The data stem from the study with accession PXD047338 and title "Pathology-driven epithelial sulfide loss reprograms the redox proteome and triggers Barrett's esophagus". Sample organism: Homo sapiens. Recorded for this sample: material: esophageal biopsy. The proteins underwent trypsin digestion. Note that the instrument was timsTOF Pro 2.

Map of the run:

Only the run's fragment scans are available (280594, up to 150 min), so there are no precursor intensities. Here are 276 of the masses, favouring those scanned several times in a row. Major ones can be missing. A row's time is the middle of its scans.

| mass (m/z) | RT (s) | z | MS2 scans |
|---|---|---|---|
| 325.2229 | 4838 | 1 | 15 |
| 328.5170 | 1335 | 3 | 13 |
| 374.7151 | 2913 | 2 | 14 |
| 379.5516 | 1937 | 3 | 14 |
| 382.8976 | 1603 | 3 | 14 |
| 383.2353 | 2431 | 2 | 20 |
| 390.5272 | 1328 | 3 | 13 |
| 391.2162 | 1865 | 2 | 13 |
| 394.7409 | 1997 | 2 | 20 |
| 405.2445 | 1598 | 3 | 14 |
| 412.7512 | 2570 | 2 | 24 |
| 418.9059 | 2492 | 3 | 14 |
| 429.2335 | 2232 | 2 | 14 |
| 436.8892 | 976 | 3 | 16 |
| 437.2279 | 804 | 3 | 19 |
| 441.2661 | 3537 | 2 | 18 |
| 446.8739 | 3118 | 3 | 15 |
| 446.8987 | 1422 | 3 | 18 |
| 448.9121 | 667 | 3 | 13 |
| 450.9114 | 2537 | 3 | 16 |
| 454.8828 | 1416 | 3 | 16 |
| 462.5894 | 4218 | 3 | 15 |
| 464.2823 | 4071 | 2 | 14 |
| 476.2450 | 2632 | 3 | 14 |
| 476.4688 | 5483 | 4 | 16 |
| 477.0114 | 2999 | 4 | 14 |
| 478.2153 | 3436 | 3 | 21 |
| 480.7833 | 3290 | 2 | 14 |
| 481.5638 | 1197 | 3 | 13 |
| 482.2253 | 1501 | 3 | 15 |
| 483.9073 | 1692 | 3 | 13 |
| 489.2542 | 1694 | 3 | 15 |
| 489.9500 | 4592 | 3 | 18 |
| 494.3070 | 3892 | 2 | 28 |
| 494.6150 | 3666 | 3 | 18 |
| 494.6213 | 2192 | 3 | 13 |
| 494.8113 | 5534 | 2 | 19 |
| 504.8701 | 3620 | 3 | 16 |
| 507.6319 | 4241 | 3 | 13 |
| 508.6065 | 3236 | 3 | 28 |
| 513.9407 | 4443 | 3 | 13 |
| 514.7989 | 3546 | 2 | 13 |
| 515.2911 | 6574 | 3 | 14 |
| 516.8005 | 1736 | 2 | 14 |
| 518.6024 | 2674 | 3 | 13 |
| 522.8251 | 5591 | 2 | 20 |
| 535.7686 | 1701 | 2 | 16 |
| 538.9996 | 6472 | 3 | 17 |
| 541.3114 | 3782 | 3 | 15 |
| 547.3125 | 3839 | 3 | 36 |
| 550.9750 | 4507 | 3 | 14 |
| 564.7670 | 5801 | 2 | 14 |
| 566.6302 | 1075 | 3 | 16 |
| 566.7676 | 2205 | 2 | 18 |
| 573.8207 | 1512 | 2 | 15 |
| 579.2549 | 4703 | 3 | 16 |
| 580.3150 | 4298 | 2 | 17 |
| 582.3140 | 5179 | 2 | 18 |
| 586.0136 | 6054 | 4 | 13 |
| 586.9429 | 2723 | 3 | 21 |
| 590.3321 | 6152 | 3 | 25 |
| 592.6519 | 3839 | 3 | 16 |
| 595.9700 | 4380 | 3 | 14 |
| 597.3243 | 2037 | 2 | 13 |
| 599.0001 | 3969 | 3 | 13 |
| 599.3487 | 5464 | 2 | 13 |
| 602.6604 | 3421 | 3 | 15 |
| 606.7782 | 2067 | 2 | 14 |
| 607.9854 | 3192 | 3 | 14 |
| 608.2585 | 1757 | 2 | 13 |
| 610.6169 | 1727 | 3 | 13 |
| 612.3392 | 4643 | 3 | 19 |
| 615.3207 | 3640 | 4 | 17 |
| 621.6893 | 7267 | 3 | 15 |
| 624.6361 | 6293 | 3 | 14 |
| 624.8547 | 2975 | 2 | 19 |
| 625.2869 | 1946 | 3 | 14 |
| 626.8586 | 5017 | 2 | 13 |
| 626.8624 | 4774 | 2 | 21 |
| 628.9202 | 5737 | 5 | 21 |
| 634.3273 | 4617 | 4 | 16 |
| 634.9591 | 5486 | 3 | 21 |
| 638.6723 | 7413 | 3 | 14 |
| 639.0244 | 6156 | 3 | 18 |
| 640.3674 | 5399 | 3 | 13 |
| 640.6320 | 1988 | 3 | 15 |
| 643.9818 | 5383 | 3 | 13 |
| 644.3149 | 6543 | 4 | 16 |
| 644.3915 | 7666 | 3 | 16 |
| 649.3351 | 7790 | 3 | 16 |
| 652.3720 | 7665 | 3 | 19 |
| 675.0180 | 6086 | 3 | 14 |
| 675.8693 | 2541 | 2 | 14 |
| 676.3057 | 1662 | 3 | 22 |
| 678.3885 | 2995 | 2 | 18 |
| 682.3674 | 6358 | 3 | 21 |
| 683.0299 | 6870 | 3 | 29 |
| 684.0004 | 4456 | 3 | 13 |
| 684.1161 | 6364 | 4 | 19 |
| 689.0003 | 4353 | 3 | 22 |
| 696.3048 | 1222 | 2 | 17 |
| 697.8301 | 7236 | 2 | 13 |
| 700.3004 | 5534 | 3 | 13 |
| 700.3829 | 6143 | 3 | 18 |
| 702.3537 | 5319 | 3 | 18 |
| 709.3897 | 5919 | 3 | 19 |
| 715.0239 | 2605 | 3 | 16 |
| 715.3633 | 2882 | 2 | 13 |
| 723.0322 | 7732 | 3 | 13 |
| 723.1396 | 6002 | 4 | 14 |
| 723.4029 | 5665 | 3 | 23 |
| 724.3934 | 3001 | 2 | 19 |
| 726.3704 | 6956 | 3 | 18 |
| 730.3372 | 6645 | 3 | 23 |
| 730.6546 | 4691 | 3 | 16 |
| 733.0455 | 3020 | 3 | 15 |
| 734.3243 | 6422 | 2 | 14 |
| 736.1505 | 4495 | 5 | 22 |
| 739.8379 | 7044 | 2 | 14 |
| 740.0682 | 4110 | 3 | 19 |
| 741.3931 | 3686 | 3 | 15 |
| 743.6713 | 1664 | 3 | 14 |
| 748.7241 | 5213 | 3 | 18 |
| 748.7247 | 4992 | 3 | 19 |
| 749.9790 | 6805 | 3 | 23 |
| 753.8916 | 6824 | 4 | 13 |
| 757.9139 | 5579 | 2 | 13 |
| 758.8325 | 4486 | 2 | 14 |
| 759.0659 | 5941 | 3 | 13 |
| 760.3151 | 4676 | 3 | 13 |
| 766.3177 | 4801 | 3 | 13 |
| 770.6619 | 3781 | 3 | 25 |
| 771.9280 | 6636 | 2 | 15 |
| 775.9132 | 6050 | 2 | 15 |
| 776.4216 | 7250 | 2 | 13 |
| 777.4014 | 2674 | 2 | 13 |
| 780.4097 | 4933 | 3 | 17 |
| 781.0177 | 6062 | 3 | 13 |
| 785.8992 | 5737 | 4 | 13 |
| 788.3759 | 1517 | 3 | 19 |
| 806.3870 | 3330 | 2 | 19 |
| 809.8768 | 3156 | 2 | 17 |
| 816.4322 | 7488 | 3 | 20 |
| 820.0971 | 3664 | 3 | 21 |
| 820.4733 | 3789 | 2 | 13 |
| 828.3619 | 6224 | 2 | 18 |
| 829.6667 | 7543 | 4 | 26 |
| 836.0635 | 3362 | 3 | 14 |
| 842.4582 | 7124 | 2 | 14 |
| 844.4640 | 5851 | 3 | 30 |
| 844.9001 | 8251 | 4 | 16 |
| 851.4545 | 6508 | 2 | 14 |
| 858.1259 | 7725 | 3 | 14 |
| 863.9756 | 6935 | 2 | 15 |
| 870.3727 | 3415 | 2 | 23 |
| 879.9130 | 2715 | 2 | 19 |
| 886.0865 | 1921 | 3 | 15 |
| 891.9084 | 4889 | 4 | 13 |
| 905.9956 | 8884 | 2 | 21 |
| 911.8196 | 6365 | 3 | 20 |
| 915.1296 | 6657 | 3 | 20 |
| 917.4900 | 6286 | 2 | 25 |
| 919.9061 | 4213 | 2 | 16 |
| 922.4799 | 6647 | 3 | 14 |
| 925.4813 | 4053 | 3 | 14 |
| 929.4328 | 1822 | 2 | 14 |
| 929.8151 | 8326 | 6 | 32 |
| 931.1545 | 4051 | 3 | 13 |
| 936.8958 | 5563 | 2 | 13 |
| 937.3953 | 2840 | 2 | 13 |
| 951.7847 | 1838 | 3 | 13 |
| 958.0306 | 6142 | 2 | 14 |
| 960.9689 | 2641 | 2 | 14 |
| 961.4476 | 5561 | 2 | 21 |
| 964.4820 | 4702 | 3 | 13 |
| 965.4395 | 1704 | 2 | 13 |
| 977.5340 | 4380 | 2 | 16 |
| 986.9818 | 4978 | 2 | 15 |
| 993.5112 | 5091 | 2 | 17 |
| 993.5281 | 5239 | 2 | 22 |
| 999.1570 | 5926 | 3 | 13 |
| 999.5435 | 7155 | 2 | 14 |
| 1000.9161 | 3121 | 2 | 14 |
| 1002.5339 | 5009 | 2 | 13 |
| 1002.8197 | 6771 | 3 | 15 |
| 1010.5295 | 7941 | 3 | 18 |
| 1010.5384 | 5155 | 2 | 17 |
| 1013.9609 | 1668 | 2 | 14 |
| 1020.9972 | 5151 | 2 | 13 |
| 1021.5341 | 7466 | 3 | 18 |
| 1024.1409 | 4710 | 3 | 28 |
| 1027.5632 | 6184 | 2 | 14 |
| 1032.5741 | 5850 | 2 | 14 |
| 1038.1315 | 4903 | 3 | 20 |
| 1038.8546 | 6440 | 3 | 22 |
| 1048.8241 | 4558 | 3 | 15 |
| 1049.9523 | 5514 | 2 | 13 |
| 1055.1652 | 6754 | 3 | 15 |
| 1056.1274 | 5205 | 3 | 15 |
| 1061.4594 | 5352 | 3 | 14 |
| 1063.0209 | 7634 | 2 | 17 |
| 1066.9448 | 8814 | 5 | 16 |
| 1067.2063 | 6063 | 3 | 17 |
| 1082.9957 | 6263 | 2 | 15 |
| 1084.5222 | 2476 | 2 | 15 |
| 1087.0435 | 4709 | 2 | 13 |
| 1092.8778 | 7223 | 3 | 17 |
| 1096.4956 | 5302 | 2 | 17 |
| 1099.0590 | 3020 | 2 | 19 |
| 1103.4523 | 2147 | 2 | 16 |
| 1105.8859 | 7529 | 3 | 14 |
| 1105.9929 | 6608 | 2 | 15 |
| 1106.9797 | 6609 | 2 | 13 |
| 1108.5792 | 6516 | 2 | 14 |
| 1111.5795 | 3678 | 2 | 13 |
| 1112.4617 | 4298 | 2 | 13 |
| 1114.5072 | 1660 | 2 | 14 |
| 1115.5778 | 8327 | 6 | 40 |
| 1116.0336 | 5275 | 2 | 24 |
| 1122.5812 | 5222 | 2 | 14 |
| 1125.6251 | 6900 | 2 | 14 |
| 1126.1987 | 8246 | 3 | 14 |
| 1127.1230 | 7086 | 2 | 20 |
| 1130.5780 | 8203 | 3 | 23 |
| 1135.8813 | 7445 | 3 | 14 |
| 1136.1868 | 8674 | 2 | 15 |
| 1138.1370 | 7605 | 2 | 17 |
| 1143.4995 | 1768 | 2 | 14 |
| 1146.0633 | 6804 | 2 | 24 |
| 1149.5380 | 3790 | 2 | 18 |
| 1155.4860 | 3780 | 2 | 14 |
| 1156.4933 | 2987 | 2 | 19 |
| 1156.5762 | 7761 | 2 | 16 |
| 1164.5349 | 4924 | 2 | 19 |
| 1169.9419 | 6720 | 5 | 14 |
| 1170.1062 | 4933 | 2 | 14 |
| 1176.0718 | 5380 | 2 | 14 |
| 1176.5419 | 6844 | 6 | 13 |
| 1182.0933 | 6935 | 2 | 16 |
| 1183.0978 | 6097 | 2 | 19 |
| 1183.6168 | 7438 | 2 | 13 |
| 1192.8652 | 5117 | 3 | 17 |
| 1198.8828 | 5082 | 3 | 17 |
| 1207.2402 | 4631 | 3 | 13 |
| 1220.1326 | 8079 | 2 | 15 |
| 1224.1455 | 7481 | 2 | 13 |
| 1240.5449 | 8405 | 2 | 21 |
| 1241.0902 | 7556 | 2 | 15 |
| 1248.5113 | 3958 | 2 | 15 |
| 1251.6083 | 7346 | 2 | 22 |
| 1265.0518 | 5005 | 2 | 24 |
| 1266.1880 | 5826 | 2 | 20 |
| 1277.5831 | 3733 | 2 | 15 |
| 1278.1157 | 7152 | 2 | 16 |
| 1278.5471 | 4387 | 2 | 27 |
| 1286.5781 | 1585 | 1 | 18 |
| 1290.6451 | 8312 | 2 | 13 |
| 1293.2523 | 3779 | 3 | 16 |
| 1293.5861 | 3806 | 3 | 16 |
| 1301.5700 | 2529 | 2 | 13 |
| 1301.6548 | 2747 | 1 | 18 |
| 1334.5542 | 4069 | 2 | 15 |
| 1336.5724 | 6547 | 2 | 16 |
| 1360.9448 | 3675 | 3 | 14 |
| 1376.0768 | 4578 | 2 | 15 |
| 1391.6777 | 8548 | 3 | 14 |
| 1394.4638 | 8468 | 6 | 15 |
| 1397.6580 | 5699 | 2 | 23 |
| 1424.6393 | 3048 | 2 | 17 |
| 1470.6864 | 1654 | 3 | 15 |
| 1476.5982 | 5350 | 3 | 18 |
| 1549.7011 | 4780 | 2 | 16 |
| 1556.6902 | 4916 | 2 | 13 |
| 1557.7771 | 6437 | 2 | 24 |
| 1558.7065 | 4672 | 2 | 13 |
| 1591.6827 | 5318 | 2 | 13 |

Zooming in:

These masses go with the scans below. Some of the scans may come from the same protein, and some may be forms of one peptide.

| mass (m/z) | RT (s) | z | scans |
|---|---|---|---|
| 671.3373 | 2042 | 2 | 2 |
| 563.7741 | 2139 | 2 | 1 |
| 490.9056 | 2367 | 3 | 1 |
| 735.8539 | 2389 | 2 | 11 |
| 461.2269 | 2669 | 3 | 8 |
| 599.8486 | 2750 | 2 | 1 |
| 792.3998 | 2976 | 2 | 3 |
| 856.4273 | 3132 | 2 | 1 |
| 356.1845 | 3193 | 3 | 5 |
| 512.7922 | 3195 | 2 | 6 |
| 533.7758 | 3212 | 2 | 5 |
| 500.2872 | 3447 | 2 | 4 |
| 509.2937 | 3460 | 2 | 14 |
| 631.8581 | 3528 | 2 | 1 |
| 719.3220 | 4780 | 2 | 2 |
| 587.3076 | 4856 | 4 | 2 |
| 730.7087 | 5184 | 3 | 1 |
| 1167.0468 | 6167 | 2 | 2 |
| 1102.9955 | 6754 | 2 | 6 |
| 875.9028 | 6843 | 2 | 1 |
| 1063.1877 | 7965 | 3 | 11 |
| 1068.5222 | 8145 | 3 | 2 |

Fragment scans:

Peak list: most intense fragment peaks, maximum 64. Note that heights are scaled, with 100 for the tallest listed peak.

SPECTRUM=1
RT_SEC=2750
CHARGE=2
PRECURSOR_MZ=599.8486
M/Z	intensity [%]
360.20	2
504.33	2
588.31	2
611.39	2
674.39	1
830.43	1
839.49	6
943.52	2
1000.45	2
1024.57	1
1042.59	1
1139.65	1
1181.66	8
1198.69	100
First choice: RVILEIDNAR
Estimated confidence: 0.90
Alternatives: -
Source protein: Keratin, type I cytoskeletal 13 (KRT13, P13646) (or a close relative), a common contaminant
Fragment ions:
360.20 → y3 +NAR
588.31 → y5 +ID
830.43 → y7 +LE
943.52 → y8 +I
1042.59 → y9 +V
611.39 → b5
839.49 → b7 +ID
1024.57 → b9 +NA
1198.69 → precursor

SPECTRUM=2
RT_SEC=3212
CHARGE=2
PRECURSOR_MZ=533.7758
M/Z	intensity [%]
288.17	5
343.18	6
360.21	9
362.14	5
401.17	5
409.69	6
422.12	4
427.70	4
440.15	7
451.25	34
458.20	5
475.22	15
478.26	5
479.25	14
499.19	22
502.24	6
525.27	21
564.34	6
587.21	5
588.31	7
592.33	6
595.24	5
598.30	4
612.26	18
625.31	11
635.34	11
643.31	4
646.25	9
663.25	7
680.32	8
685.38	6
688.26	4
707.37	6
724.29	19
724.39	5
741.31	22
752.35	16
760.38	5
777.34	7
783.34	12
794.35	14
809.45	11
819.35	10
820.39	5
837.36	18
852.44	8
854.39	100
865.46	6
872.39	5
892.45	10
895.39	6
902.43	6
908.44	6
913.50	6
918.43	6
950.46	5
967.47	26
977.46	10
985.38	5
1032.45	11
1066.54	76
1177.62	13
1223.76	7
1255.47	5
First choice: VILEIDNAR and an aluminium ion in place of three protons (+23.958 Da), position not fixed by the fragments
Estimated confidence: 0.90
Alternatives: -
Source protein: Keratin, type I cytoskeletal 13 (KRT13, P13646) (or a close relative), a common contaminant
Fragment ions:
475.22 → y4
588.31 → y5 +I
741.31 → y6 +E(al)
854.39 → y7 +L
427.70 → y7++
967.47 → y8 +I
479.25 → b4
592.33 → b5 +I
707.37 → b6 +D
892.45 → b8 +NA
343.18 → y3-NH3
458.20 → y4-NH3
724.29 → y6-NH3
837.36 → y7-NH3
950.46 → y8-NH3
451.25 → a4
525.27 → precursor-NH3++
1066.54 → precursor

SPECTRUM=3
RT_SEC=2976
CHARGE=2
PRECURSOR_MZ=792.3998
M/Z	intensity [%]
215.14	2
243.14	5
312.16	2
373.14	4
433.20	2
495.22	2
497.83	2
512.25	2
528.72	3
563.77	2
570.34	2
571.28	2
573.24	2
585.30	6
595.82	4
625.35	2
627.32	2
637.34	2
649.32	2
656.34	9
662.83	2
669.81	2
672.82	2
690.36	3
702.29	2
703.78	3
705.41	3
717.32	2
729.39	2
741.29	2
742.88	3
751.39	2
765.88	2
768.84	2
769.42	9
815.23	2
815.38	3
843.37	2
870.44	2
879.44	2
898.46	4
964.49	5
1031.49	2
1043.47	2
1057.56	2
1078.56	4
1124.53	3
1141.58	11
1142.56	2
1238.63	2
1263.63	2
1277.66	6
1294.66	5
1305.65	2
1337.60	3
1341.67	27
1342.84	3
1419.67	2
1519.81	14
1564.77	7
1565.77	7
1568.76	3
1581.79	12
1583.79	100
First choice: IESLNEELAYM(ox)KK
Estimated confidence: 0.99
Alternatives: -
Source protein: Keratin, type I cytoskeletal 13 (KRT13, P13646) (or a close relative), a common contaminant
Fragment ions:
585.30 → y4
656.34 → y5 +A
769.42 → y6 +L
898.46 → y7 +E
1141.58 → y9 +NE
571.28 → y9++
1341.67 → y11 +SL
243.14 → b2 +IE
815.38 → b7
1124.53 → y9-NH3
1277.66 → y11-CH4SO
662.83 → y11-NH3++
312.16 → b3-H2O
1419.67 → b12-H2O
215.14 → a2
1583.79 → precursor
373.14 → internal NEE

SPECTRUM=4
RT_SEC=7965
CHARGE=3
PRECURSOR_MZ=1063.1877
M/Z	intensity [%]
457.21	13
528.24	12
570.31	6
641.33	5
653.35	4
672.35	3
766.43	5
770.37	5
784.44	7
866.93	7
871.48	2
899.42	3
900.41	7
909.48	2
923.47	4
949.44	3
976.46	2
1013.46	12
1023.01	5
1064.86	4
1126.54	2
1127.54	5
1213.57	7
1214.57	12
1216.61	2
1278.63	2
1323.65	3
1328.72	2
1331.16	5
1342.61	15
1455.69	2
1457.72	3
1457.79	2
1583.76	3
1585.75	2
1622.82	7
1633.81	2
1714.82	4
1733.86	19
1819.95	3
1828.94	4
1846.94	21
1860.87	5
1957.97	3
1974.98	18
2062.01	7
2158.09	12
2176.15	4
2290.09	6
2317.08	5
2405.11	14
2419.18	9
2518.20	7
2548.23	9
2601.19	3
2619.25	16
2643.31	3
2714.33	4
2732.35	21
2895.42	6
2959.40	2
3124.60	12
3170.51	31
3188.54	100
First choice: VLDELTLSKTDLEM(ox)QIESLNEELAYM(ox)K
Estimated confidence: 0.99
Alternatives: -
Source protein: Keratin, type I cytoskeletal 13 (KRT13, P13646) (or a close relative), a common contaminant
Fragment ions:
457.21 → y3 +YM(ox)K
528.24 → y4 +A
641.33 → y5 +L
770.37 → y6 +E
899.42 → y7 +E
1013.46 → y8 +N
1126.54 → y9 +L
1213.57 → y10 +S
1342.61 → y11 +E
1455.69 → y12 +I
1583.76 → y13 +Q
2317.08 → y19
570.31 → b5
784.44 → b7 +TL
871.48 → b8 +S
1328.72 → b12
866.93 → b15++ +EM(ox)Q
923.47 → b16++ +I
1974.98 → b17 +E
2062.01 → b18 +S
2601.19 → y22-NH3
653.35 → b6-H2O
766.43 → b7-H2O
1714.82 → b15-H2O
1828.94 → b16-NH3
1957.97 → b17-NH3
1023.01 → b18-NH3++
2158.09 → b19-NH3
2643.31 → b23-NH3
2714.33 → b24-NH3

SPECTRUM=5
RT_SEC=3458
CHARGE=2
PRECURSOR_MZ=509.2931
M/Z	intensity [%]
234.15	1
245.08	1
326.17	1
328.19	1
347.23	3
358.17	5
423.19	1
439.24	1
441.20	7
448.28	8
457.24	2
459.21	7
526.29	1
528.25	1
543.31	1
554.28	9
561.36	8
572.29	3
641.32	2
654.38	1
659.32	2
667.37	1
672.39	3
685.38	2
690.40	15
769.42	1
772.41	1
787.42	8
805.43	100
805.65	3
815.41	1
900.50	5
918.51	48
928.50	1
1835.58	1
First choice: VLDELTLSK
Estimated confidence: 0.99
Alternatives: -
Source protein: Keratin, type I cytoskeletal 13 (KRT13, P13646) (or a close relative), a common contaminant
Fragment ions:
234.15 → y2 +SK
347.23 → y3 +L
448.28 → y4 +T
561.36 → y5 +L
690.40 → y6 +E
805.43 → y7 +D
918.51 → y8 +L
328.19 → b3 +VLD
672.39 → y6-H2O
787.42 → y7-H2O
900.50 → y8-H2O
245.08 → internal DE
459.21 → internal DELT

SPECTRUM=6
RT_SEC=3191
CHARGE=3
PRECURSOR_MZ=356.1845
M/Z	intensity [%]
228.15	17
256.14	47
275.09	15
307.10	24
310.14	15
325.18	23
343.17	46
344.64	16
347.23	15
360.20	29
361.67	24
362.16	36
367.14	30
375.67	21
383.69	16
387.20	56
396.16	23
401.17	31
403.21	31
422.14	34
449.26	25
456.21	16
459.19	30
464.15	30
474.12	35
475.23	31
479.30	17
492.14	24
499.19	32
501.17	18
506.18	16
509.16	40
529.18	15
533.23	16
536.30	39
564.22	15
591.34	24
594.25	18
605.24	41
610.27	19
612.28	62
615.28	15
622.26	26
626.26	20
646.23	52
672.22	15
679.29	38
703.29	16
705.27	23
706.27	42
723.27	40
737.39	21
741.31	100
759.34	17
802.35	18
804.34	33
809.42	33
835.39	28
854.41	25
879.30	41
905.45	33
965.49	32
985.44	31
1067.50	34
First choice: VILEIDNAR plus an aluminium ion in place of three protons (+23.958 Da), site not determined
Estimated confidence: 0.90
Alternatives: -
Source protein: Keratin, type I cytoskeletal 13 (KRT13, P13646) (or a close relative), a common contaminant
Fragment ions:
360.20 → y3 +NAR
499.19 → y4 +D(al)
612.28 → y5 +I
741.31 → y6 +E
854.41 → y7 +L
228.15 → y2-H2O
343.17 → y3-NH3
594.25 → y5-H2O
362.16 → y6-H2O++
475.23 → y8-H2O++

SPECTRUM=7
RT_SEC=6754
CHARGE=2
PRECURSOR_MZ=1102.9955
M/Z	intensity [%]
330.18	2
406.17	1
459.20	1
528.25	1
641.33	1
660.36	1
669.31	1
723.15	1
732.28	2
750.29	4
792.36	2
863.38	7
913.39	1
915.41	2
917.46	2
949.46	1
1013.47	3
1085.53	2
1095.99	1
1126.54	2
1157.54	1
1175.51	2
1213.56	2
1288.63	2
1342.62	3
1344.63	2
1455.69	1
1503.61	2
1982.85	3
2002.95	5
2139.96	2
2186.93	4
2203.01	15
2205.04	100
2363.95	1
First choice: TDLEM(diox)QIESLNEELAYM(ox)K
Estimated confidence: 0.40
Alternatives: -
Source protein: Keratin, type I cytoskeletal 13 (KRT13, P13646) (or a close relative), a common contaminant, if the peptide is right
Fragment ions:
528.25 → y4
641.33 → y5 +L
1013.47 → y8 +NEE
1126.54 → y9 +L
1213.56 → y10 +S
1342.62 → y11 +E
1455.69 → y12 +I
459.20 → b4
750.29 → b6 +M(diox)Q
863.38 → b7 +I
949.46 → y8-CH4SO
732.28 → b6-H2O
1175.51 → b10-NH3

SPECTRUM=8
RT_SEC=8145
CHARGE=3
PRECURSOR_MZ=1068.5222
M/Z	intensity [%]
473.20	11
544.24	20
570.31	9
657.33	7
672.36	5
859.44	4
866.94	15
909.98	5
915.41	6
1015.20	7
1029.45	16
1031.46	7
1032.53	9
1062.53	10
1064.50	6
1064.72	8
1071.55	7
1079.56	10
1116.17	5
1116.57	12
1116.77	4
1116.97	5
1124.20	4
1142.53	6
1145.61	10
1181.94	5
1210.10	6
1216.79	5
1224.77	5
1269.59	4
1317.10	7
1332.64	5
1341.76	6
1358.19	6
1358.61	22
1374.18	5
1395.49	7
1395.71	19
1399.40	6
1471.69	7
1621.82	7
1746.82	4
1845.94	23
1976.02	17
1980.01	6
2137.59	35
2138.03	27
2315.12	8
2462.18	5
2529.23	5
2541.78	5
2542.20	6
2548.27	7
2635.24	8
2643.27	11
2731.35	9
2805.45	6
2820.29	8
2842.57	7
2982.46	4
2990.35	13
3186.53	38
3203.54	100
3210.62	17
First choice: VLDELTLSKTDLEM(ox)QIESLNEELAYM(diox)K
Estimated confidence: 0.40
Alternatives: -
Source protein: Keratin, type I cytoskeletal 13 (KRT13, P13646) (or a close relative), a common contaminant, if the peptide is right
Fragment ions:
473.20 → y3 +YM(diox)K
544.24 → y4 +A
657.33 → y5 +L
915.41 → y7 +EE
1029.45 → y8 +N
1142.53 → y9 +L
1358.61 → y11 +ES
1471.69 → y12 +I
1746.82 → y14 +M(ox)Q
1374.18 → y23++
570.31 → b5
866.94 → b15++
1845.94 → b16 +I
2731.35 → b24
2315.12 → y19-H2O
1079.56 → b19-NH3++
2529.23 → b22-H2O
2643.27 → b23-NH3
1062.53 → precursor-H2O+++
3203.54 → precursor

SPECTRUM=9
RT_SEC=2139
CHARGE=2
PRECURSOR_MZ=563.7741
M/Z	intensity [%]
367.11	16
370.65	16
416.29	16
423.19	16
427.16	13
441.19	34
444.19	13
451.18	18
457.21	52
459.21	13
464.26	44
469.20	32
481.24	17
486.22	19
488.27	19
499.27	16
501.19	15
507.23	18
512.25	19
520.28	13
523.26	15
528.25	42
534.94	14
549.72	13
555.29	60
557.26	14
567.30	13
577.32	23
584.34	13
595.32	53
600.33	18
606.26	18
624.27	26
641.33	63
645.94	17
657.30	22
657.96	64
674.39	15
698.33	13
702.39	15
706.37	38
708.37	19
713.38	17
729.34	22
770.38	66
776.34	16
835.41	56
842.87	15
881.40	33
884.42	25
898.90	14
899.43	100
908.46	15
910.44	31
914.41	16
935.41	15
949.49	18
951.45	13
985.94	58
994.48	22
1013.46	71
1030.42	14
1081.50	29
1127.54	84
Against scan 4, the neutral mass is about 2061.01 Da lighter. Shared peaks include that scan's y3, y4, y5, y6, y7 and y8.
First choice: LNEELAYM(ox)K
Estimated confidence: 0.99
Alternatives: -
Source protein: Keratin, type I cytoskeletal 13 (KRT13, P13646) (or a close relative), a common contaminant
Fragment ions:
457.21 → y3 +YM(ox)K
528.25 → y4 +A
641.33 → y5 +L
770.38 → y6 +E
899.43 → y7 +E
1013.46 → y8 +N
507.23 → y8++
486.22 → b4
881.40 → y7-H2O
469.20 → b4-NH3

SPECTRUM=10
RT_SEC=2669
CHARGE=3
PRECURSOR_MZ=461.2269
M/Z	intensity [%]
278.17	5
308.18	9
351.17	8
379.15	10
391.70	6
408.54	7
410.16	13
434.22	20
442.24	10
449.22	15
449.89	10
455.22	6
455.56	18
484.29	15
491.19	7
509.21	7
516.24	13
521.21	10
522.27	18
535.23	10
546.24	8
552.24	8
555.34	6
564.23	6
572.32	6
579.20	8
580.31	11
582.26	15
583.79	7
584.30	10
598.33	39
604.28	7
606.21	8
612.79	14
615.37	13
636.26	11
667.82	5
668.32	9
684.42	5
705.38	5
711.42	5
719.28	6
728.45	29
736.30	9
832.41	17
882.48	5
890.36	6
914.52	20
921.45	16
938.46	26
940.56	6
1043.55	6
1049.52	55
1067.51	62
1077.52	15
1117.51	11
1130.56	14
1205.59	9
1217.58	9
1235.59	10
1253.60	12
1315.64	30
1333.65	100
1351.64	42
First choice: QSVEADINGLRR with an aluminium ion in place of three protons (+23.958 Da) (unlocalised)
Estimated confidence: 0.90
Alternatives: -
Source protein: Keratin, type I cytoskeletal 13 (KRT13, P13646) (or a close relative), a common contaminant
Fragment ions:
615.37 → y5
308.18 → y5++
728.45 → y6 +I
434.22 → y7++ +D(al)
938.46 → y8 +A
1067.51 → y9 +E
583.79 → y10++ +V
1253.60 → y11 +S
604.28 → b11++
484.29 → y4-NH3
598.33 → y5-NH3
711.42 → y6-NH3
921.45 → y8-NH3
1049.52 → y9-H2O
1235.59 → y11-H2O
455.22 → precursor-H2O+++

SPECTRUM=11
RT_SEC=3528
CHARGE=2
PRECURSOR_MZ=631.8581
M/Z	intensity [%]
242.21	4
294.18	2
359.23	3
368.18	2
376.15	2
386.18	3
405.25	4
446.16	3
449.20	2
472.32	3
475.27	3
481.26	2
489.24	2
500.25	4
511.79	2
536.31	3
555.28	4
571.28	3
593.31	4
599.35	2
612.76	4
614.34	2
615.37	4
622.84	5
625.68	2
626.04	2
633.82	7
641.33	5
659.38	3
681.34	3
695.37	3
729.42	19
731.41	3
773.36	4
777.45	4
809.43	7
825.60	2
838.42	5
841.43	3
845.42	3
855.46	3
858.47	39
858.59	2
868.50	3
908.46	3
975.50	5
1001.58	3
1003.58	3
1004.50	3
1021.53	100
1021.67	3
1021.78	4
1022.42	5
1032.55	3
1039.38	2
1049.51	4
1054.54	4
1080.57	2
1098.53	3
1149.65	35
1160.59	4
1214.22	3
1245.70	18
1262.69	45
First choice: LKYENE(me)LALR
Estimated confidence: 0.90
Alternatives: -
Source protein: Keratin, type I cytoskeletal 13 (KRT13, P13646) (or a close relative), a common contaminant
Fragment ions:
359.23 → y3 +ALR
472.32 → y4 +L
615.37 → y5 +E(me)
729.42 → y6 +N
858.47 → y7 +E
1021.53 → y8 +Y
1149.65 → y9 +K
405.25 → b3 +LKY
975.50 → b8
841.43 → y7-NH3
1004.50 → y8-NH3
622.84 → precursor-H2O++

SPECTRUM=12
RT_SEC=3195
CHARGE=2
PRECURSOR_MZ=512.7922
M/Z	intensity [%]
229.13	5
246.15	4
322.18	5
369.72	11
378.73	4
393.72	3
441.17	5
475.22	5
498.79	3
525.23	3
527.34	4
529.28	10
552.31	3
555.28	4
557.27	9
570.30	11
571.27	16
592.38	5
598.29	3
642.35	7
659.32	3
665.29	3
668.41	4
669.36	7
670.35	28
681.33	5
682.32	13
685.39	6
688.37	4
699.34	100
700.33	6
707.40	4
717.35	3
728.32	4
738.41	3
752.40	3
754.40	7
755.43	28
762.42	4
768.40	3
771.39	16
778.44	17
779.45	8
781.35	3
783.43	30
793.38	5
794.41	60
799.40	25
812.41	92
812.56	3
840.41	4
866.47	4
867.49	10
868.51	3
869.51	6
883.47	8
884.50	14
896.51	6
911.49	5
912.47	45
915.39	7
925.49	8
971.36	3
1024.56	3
Relative to scan 2, the neutral mass is about 41.97 Da lighter. The peaks in common include scan 2's y4. Moved by the same mass: that scan's y6 to 699.34, y7 to 812.41, y8 to 925.49.
First choice: VILE(-h2o)IDNAR
Estimated confidence: 0.60
Alternatives: VILEID(-h2o)NAR, 0.20
Positional isomers that this scan does not fully resolve.
Source protein: Keratin, type I cytoskeletal 13 (KRT13, P13646) (or a close relative), a common contaminant, if the peptide is right
Fragment ions (best match):
246.15 → y2 +AR
475.22 → y4 +DN
699.34 → y6 +E(-h2o)I
812.41 → y7 +L
925.49 → y8 +I
229.13 → y2-NH3
570.30 → y5-H2O
571.27 → y5-NH3
681.33 → y6-H2O
794.41 → y7-H2O
1024.56 → precursor

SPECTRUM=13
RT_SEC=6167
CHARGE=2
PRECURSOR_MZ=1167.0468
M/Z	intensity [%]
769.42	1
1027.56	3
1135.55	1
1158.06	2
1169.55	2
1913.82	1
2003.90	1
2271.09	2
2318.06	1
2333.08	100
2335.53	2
First choice: TDLEM(diox)QIESLNEELAYM(ox)KK
Estimated confidence: 0.35
Alternatives: -
Source protein: Keratin, type I cytoskeletal 13 (KRT13, P13646) (or a close relative), a common contaminant, if the peptide is right
Fragment ions:
769.42 → y6
2003.90 → y16
1158.06 → precursor-H2O++
2333.08 → precursor

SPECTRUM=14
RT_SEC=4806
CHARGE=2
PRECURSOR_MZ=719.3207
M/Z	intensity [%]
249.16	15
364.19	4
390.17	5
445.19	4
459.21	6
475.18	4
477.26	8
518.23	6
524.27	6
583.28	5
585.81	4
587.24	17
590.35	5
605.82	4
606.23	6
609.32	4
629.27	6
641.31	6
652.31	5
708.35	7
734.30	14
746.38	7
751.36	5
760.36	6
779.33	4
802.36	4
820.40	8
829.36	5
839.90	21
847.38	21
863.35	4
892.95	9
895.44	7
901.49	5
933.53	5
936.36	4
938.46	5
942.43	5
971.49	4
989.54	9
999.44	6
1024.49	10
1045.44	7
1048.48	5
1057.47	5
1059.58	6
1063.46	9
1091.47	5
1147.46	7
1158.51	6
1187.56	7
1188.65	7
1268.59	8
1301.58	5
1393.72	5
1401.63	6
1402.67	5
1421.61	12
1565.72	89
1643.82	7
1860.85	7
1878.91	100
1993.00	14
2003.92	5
First choice: TDLEM(ox)QIESLNE
Estimated confidence: 0.80
Alternatives: -
Source protein: Keratin, type I cytoskeletal 13 (KRT13, P13646) (or a close relative), a common contaminant, if the peptide is right
Fragment ions:
459.21 → b4
606.23 → b5 +M(ox)
734.30 → b6 +Q
847.38 → b7 +I
1063.46 → b9 +ES
445.19 → y4-NH3
1091.47 → y9-NH3
829.36 → b7-H2O
1045.44 → b9-H2O

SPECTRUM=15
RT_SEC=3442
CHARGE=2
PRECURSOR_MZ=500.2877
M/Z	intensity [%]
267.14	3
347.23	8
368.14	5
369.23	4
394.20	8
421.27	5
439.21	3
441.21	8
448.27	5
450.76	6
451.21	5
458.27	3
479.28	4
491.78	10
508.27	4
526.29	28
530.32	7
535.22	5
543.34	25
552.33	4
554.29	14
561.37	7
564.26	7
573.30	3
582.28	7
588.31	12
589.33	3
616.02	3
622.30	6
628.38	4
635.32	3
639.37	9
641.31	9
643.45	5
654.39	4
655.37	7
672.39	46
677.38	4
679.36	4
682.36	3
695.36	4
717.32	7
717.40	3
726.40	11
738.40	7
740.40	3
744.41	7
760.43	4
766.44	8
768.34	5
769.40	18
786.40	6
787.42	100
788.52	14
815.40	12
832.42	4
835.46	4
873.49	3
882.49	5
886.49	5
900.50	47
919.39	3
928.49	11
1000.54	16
Compared with scan 5, this peptide measures about 18.01 Da lighter. Shared peaks include that scan's y3, y4 and y5. Shifted by that mass: scan 5's y6 to 672.39, y7 to 787.42, y8 to 900.50.
First choice: VLDE(-h2o)LTLSK
Estimated confidence: 0.80
Alternatives: VLDELT(-h2o)LSK, 0.05
Positional isomers that this scan does not fully resolve.
Source protein: Keratin, type I cytoskeletal 13 (KRT13, P13646) (or a close relative), a common contaminant
Fragment ions (best match):
347.23 → y3 +LSK
448.27 → y4 +T
561.37 → y5 +L
672.39 → y6 +E(-h2o)
787.42 → y7 +D
900.50 → y8 +L
450.76 → y8++
439.21 → b4
766.44 → b7 +LTL
543.34 → y5-H2O
654.39 → y6-H2O
655.37 → y6-NH3
769.40 → y7-H2O
882.49 → y8-H2O
835.46 → b8-H2O
491.78 → precursor-NH3++

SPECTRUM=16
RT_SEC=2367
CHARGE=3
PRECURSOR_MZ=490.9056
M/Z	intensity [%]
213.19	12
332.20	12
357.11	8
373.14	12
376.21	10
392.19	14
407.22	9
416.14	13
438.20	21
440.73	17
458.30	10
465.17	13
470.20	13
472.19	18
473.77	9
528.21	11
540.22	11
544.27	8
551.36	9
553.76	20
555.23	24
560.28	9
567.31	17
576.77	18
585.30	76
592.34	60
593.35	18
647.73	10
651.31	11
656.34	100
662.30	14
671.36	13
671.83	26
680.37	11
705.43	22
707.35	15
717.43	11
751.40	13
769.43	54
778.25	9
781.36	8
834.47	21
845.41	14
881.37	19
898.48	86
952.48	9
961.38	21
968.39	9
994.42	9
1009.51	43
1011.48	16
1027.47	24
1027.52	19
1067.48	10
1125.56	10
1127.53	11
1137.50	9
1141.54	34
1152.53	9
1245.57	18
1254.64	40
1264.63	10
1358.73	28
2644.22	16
Relative to scan 3, this peptide measures about 113.09 Da lighter. Recurring here: scan 3's y4, y5, y6 and y7.
First choice: ESLNEELAYM(ox)KK
Estimated confidence: 0.99
Alternatives: -
Source protein: Keratin, type I cytoskeletal 13 (KRT13, P13646) (or a close relative), a common contaminant
Fragment ions:
585.30 → y4
656.34 → y5 +A
769.43 → y6 +L
898.48 → y7 +E
1027.52 → y8 +E
1141.54 → y9 +N
1254.64 → y10 +L
705.43 → y6-CH4SO
834.47 → y7-CH4SO
440.73 → y7-H2O++
1009.51 → y8-H2O
555.23 → b5-H2O

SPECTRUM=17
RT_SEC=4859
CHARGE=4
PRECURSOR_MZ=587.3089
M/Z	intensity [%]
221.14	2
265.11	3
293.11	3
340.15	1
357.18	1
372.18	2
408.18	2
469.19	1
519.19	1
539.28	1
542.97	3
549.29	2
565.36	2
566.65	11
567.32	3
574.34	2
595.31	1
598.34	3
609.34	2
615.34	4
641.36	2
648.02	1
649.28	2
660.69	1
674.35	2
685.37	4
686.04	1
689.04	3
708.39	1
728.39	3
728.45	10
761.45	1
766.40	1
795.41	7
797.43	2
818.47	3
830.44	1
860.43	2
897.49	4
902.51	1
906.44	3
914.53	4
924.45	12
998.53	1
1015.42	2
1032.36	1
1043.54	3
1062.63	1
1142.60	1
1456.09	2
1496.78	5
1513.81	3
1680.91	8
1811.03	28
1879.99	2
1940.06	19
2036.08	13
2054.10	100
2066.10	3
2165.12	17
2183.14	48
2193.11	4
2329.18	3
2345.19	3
First choice: YENELALRQSVEADINGLRR
Estimated confidence: 0.99
Alternatives: -
Source protein: Keratin, type I cytoskeletal 13 (KRT13, P13646) (or a close relative), a common contaminant
Fragment ions:
728.45 → y6
1043.54 → y9 +EAD
615.34 → y11++ +SV
1513.81 → y13 +RQ
542.97 → y14+++ +L
566.65 → y15+++ +A
1811.03 → y16 +L
1940.06 → y17 +E
2054.10 → y18 +N
685.37 → y18+++
2183.14 → y19 +E
728.39 → y19+++
293.11 → b2 +YE
649.28 → b5 +NEL
598.34 → y5-NH3
897.49 → y8-NH3
1496.78 → y13-NH3
1680.91 → y15-NH3
2036.08 → y18-H2O
2165.12 → y19-H2O
357.18 → internal NEL

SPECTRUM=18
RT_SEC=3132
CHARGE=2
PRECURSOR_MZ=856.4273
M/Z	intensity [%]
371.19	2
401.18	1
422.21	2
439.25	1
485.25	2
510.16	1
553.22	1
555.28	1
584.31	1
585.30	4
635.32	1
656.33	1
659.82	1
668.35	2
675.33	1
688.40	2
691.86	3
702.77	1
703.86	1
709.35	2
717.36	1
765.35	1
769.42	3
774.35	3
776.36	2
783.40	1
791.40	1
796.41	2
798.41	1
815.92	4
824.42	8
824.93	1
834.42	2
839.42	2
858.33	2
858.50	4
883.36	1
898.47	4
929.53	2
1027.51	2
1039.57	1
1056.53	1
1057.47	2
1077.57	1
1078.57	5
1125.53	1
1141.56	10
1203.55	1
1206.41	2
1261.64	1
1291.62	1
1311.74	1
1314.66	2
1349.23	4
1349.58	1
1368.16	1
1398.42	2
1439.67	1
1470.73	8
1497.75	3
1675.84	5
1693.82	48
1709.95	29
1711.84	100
Compared with scan 3, this peptide measures about 128.05 Da heavier. The peaks in common include scan 3's y4, y5, y6, y7 and y9. Shifted by that mass: that scan's b2 to 371.19 (b3 here).
First choice: QIESLNEELAYM(ox)KK
Estimated confidence: 0.90
Alternatives: -
Source protein: Keratin, type I cytoskeletal 13 (KRT13, P13646) (or a close relative), a common contaminant
Fragment ions:
585.30 → y4
656.33 → y5 +A
769.42 → y6 +L
898.47 → y7 +E
1027.51 → y8 +E
1141.56 → y9 +N
1470.73 → y12 +ESL
371.19 → b3 +QIE
1056.53 → b9
783.40 → y13-H2O++
1711.84 → precursor

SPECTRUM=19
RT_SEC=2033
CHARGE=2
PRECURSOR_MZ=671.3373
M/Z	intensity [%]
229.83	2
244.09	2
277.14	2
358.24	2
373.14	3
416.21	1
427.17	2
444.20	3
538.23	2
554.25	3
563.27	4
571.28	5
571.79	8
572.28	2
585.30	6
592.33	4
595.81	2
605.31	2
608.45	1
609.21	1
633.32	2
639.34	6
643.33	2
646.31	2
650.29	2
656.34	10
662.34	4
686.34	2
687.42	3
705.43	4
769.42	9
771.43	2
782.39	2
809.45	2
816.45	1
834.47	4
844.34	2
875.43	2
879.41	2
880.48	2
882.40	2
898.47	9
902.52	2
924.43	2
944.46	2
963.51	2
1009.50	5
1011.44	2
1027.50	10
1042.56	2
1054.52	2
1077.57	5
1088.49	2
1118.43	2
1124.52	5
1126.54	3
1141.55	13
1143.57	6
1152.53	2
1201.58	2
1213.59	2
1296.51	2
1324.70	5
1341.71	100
Relative to scan 16, the neutral mass is about 129.03 Da lighter. The peaks in common include scan 16's y4, y5, y6, y7 and y9.
First choice: SLNEELAYM(ox)KK
Estimated confidence: 0.99
Alternatives: -
Source protein: Keratin, type I cytoskeletal 13 (KRT13, P13646) (or a close relative), a common contaminant
Fragment ions:
585.30 → y4
656.34 → y5 +A
769.42 → y6 +L
898.47 → y7 +E
1027.50 → y8 +E
1141.55 → y9 +N
571.28 → y9++
444.20 → b4
686.34 → b6 +EL
358.24 → y3-CH4SO
834.47 → y7-CH4SO
963.51 → y8-CH4SO
1009.50 → y8-H2O
1124.52 → y9-NH3
416.21 → a4
639.34 → precursor-CH4SO++
662.34 → precursor-H2O++

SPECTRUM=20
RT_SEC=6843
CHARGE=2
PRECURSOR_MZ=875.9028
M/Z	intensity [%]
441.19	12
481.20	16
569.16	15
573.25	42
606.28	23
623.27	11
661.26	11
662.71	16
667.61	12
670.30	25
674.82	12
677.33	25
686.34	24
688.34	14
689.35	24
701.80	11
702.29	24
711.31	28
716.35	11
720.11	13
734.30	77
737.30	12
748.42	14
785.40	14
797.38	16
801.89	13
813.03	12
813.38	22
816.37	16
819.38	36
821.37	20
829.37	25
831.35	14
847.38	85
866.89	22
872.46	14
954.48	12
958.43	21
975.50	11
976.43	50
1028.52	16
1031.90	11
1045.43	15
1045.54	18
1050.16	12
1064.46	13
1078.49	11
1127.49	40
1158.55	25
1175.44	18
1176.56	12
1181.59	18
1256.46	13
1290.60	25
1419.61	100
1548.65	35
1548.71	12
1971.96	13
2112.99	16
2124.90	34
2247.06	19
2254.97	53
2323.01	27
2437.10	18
First choice: TDLEM(ox)QIESLNEELA
Estimated confidence: 0.99
Alternatives: -
Source protein: Keratin, type I cytoskeletal 13 (KRT13, P13646) (or a close relative), a common contaminant
Fragment ions:
688.34 → y6
734.30 → b6
847.38 → b7 +I
976.43 → b8 +E
1176.56 → b10 +SL
1290.60 → b11 +N
1419.61 → b12 +E
1548.65 → b13 +E
441.19 → b4-H2O
670.30 → b6-CH4SO
829.37 → b7-H2O
958.43 → b8-H2O
1045.43 → b9-H2O
1158.55 → b10-H2O
866.89 → precursor-H2O++

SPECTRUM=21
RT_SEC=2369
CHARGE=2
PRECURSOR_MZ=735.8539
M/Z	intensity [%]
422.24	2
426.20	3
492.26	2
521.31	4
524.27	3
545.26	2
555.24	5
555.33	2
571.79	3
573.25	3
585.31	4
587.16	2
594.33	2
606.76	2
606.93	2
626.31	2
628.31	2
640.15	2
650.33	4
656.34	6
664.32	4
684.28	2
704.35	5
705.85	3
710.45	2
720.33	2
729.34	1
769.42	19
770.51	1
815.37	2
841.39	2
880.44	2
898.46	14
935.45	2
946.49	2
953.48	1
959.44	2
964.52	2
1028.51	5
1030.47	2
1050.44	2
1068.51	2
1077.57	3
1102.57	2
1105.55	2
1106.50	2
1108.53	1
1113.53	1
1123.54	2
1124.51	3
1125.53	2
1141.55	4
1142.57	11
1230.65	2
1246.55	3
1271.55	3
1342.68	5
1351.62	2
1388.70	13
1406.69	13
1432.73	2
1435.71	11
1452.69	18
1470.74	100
Same neutral mass as scan 16, in a different charge state and at about the same time. Shared peaks include that scan's y4, y5, y6, y7 and y9.
First choice: ESLNEELAYM(ox)KK
Estimated confidence: 0.99
Alternatives: -
Source protein: Keratin, type I cytoskeletal 13 (KRT13, P13646) (or a close relative), a common contaminant
Fragment ions:
422.24 → y3 +M(ox)KK
585.31 → y4 +Y
656.34 → y5 +A
769.42 → y6 +L
898.46 → y7 +E
1141.55 → y9 +NE
573.25 → b5
815.37 → b7 +EL
521.31 → y4-CH4SO
1123.54 → y9-H2O
1124.51 → y9-NH3
426.20 → b4-H2O
555.24 → b5-H2O
684.28 → b6-H2O

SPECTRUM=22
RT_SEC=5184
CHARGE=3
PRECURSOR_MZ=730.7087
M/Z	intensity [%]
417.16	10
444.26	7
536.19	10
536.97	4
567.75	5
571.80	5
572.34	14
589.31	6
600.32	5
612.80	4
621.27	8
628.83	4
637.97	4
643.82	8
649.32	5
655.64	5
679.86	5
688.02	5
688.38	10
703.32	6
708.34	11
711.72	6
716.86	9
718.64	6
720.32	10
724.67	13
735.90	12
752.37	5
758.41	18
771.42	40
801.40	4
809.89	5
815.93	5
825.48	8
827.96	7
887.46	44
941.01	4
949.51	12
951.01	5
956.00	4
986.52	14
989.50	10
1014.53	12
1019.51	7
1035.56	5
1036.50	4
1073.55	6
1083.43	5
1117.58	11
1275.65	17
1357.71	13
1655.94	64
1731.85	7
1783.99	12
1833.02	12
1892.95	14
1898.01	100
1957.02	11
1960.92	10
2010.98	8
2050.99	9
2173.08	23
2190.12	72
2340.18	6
Compared with scan 17, this peptide measures about 156.10 Da lighter. Shifted by that mass: that scan's y6 to 572.34 (y5 here), y9 to 887.46 (y8 here), y13 to 1357.71 (y12 here), y17 to 1783.99 (y16 here), y18 to 1898.01 (y17 here).
First choice: YENELALRQSVEADINGLR
Estimated confidence: 0.99
Alternatives: -
Source protein: Keratin, type I cytoskeletal 13 (KRT13, P13646) (or a close relative), a common contaminant
Fragment ions:
572.34 → y5
758.41 → y7 +AD
887.46 → y8 +E
986.52 → y9 +V
1073.55 → y10 +S
1357.71 → y12 +RQ
735.90 → y13++ +L
771.42 → y14++ +A
827.96 → y15++ +L
1783.99 → y16 +E
1898.01 → y17 +N
949.51 → y17++
536.19 → b4
720.32 → b6 +LA
989.50 → b8 +LR
1117.58 → b9 +Q
716.86 → b12++ +SVE
752.37 → b13++ +A
809.89 → b14++ +D
1731.85 → b15 +I
941.01 → y17-NH3++
643.82 → b11-NH3++
708.34 → b12-NH3++
2190.12 → precursor

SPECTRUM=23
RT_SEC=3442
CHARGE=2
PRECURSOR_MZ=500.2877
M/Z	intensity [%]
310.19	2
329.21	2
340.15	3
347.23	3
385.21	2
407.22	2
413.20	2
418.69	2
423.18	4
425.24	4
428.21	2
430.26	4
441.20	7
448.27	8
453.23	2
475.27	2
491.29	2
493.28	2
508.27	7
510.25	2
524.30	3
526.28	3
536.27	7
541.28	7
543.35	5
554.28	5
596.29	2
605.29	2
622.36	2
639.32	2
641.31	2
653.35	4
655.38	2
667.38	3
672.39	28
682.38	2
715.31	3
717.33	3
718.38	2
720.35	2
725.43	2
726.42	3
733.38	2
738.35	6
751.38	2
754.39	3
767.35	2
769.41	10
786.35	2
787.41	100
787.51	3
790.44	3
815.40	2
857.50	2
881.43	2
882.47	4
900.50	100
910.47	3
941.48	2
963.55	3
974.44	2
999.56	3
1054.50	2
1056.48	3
First choice: VLDE(-h2o)LTLSK
Estimated confidence: 0.40
Alternatives: VLDELT(-h2o)LSK, 0.25; VLDELTLS(-h2o)K, 0.10
Positional isomers that this scan does not fully resolve.
Source protein: Keratin, type I cytoskeletal 13 (KRT13, P13646) (or a close relative), a common contaminant, if the peptide is right
Fragment ions (best match):
347.23 → y3 +LSK
448.27 → y4 +T
672.39 → y6 +E(-h2o)L
787.41 → y7 +D
900.50 → y8 +L
653.35 → b6
329.21 → y3-H2O
430.26 → y4-H2O
543.35 → y5-H2O
769.41 → y7-H2O
385.21 → y7-H2O++
999.56 → precursor
453.23 → internal LDE(-h2o)L

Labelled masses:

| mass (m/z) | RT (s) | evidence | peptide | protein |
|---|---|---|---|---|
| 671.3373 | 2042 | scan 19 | SLNEELAYM(ox)KK | KRT13 (or a close relative), a contaminant |
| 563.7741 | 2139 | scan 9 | LNEELAYM(ox)K | KRT13 (or a close relative), a contaminant |
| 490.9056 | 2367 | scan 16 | ESLNEELAYM(ox)KK | KRT13 (or a close relative), a contaminant |
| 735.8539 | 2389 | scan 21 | ESLNEELAYM(ox)KK | KRT13 (or a close relative), a contaminant |
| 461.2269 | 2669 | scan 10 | QSVEADINGLRR with an aluminium ion in place of three protons (+23.958 Da) (unlocalised) | KRT13 (or a close relative), a contaminant |
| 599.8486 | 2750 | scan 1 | RVILEIDNAR | KRT13 (or a close relative), a contaminant |
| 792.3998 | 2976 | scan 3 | IESLNEELAYM(ox)KK | KRT13 (or a close relative), a contaminant |
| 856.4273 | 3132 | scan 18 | QIESLNEELAYM(ox)KK | KRT13 (or a close relative), a contaminant |
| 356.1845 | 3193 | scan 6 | VILEIDNAR, carrying an aluminium ion in place of three protons (+23.958 Da) at an undetermined site | KRT13 (or a close relative), a contaminant |
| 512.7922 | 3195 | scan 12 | VILE(-h2o)IDNAR (uncertain) | KRT13 (or a close relative), a contaminant, if the peptide is right |
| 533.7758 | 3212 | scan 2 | VILEIDNAR, carrying an aluminium ion in place of three protons (+23.958 Da) at an undetermined site | KRT13 (or a close relative), a contaminant |
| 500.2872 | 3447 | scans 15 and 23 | VLDE(-h2o)LTLSK (site uncertain) | KRT13 (or a close relative), a contaminant |
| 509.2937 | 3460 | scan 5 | VLDELTLSK | KRT13 (or a close relative), a contaminant |
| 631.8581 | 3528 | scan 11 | LKYENE(me)LALR | KRT13 (or a close relative), a contaminant |
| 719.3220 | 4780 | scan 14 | TDLEM(ox)QIESLNE (uncertain) | KRT13 (or a close relative), a contaminant, if the peptide is right |
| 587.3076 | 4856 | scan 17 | YENELALRQSVEADINGLRR | KRT13 (or a close relative), a contaminant |
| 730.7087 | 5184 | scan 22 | YENELALRQSVEADINGLR | KRT13 (or a close relative), a contaminant |
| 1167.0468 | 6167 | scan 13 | TDLEM(diox)QIESLNEELAYM(ox)KK (only a guess) | KRT13 (or a close relative), a contaminant, if the peptide is right |
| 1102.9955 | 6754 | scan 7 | TDLEM(diox)QIESLNEELAYM(ox)K (only a guess) | KRT13 (or a close relative), a contaminant, if the peptide is right |
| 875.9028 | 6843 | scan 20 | TDLEM(ox)QIESLNEELA | KRT13 (or a close relative), a contaminant |
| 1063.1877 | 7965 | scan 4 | VLDELTLSKTDLEM(ox)QIESLNEELAYM(ox)K | KRT13 (or a close relative), a contaminant |
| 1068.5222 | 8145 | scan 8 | VLDELTLSKTDLEM(ox)QIESLNEELAYM(diox)K (only a guess) | KRT13 (or a close relative), a contaminant, if the peptide is right |

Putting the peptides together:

- Scans 1, 2, 3, 4, 5, 6, 9, 10, 11, 15, 16, 17, 18, 19, 20, 21 and 22: 14 peptides of Keratin, type I cytoskeletal 13 (KRT13, P13646), a common contaminant. These scans cover residues 175-184 and 192-241 of its 458 residues. 10 of the peptides could also come from a close relative. Scans 7, 8, 12, 13, 14 and 23 may belong here too.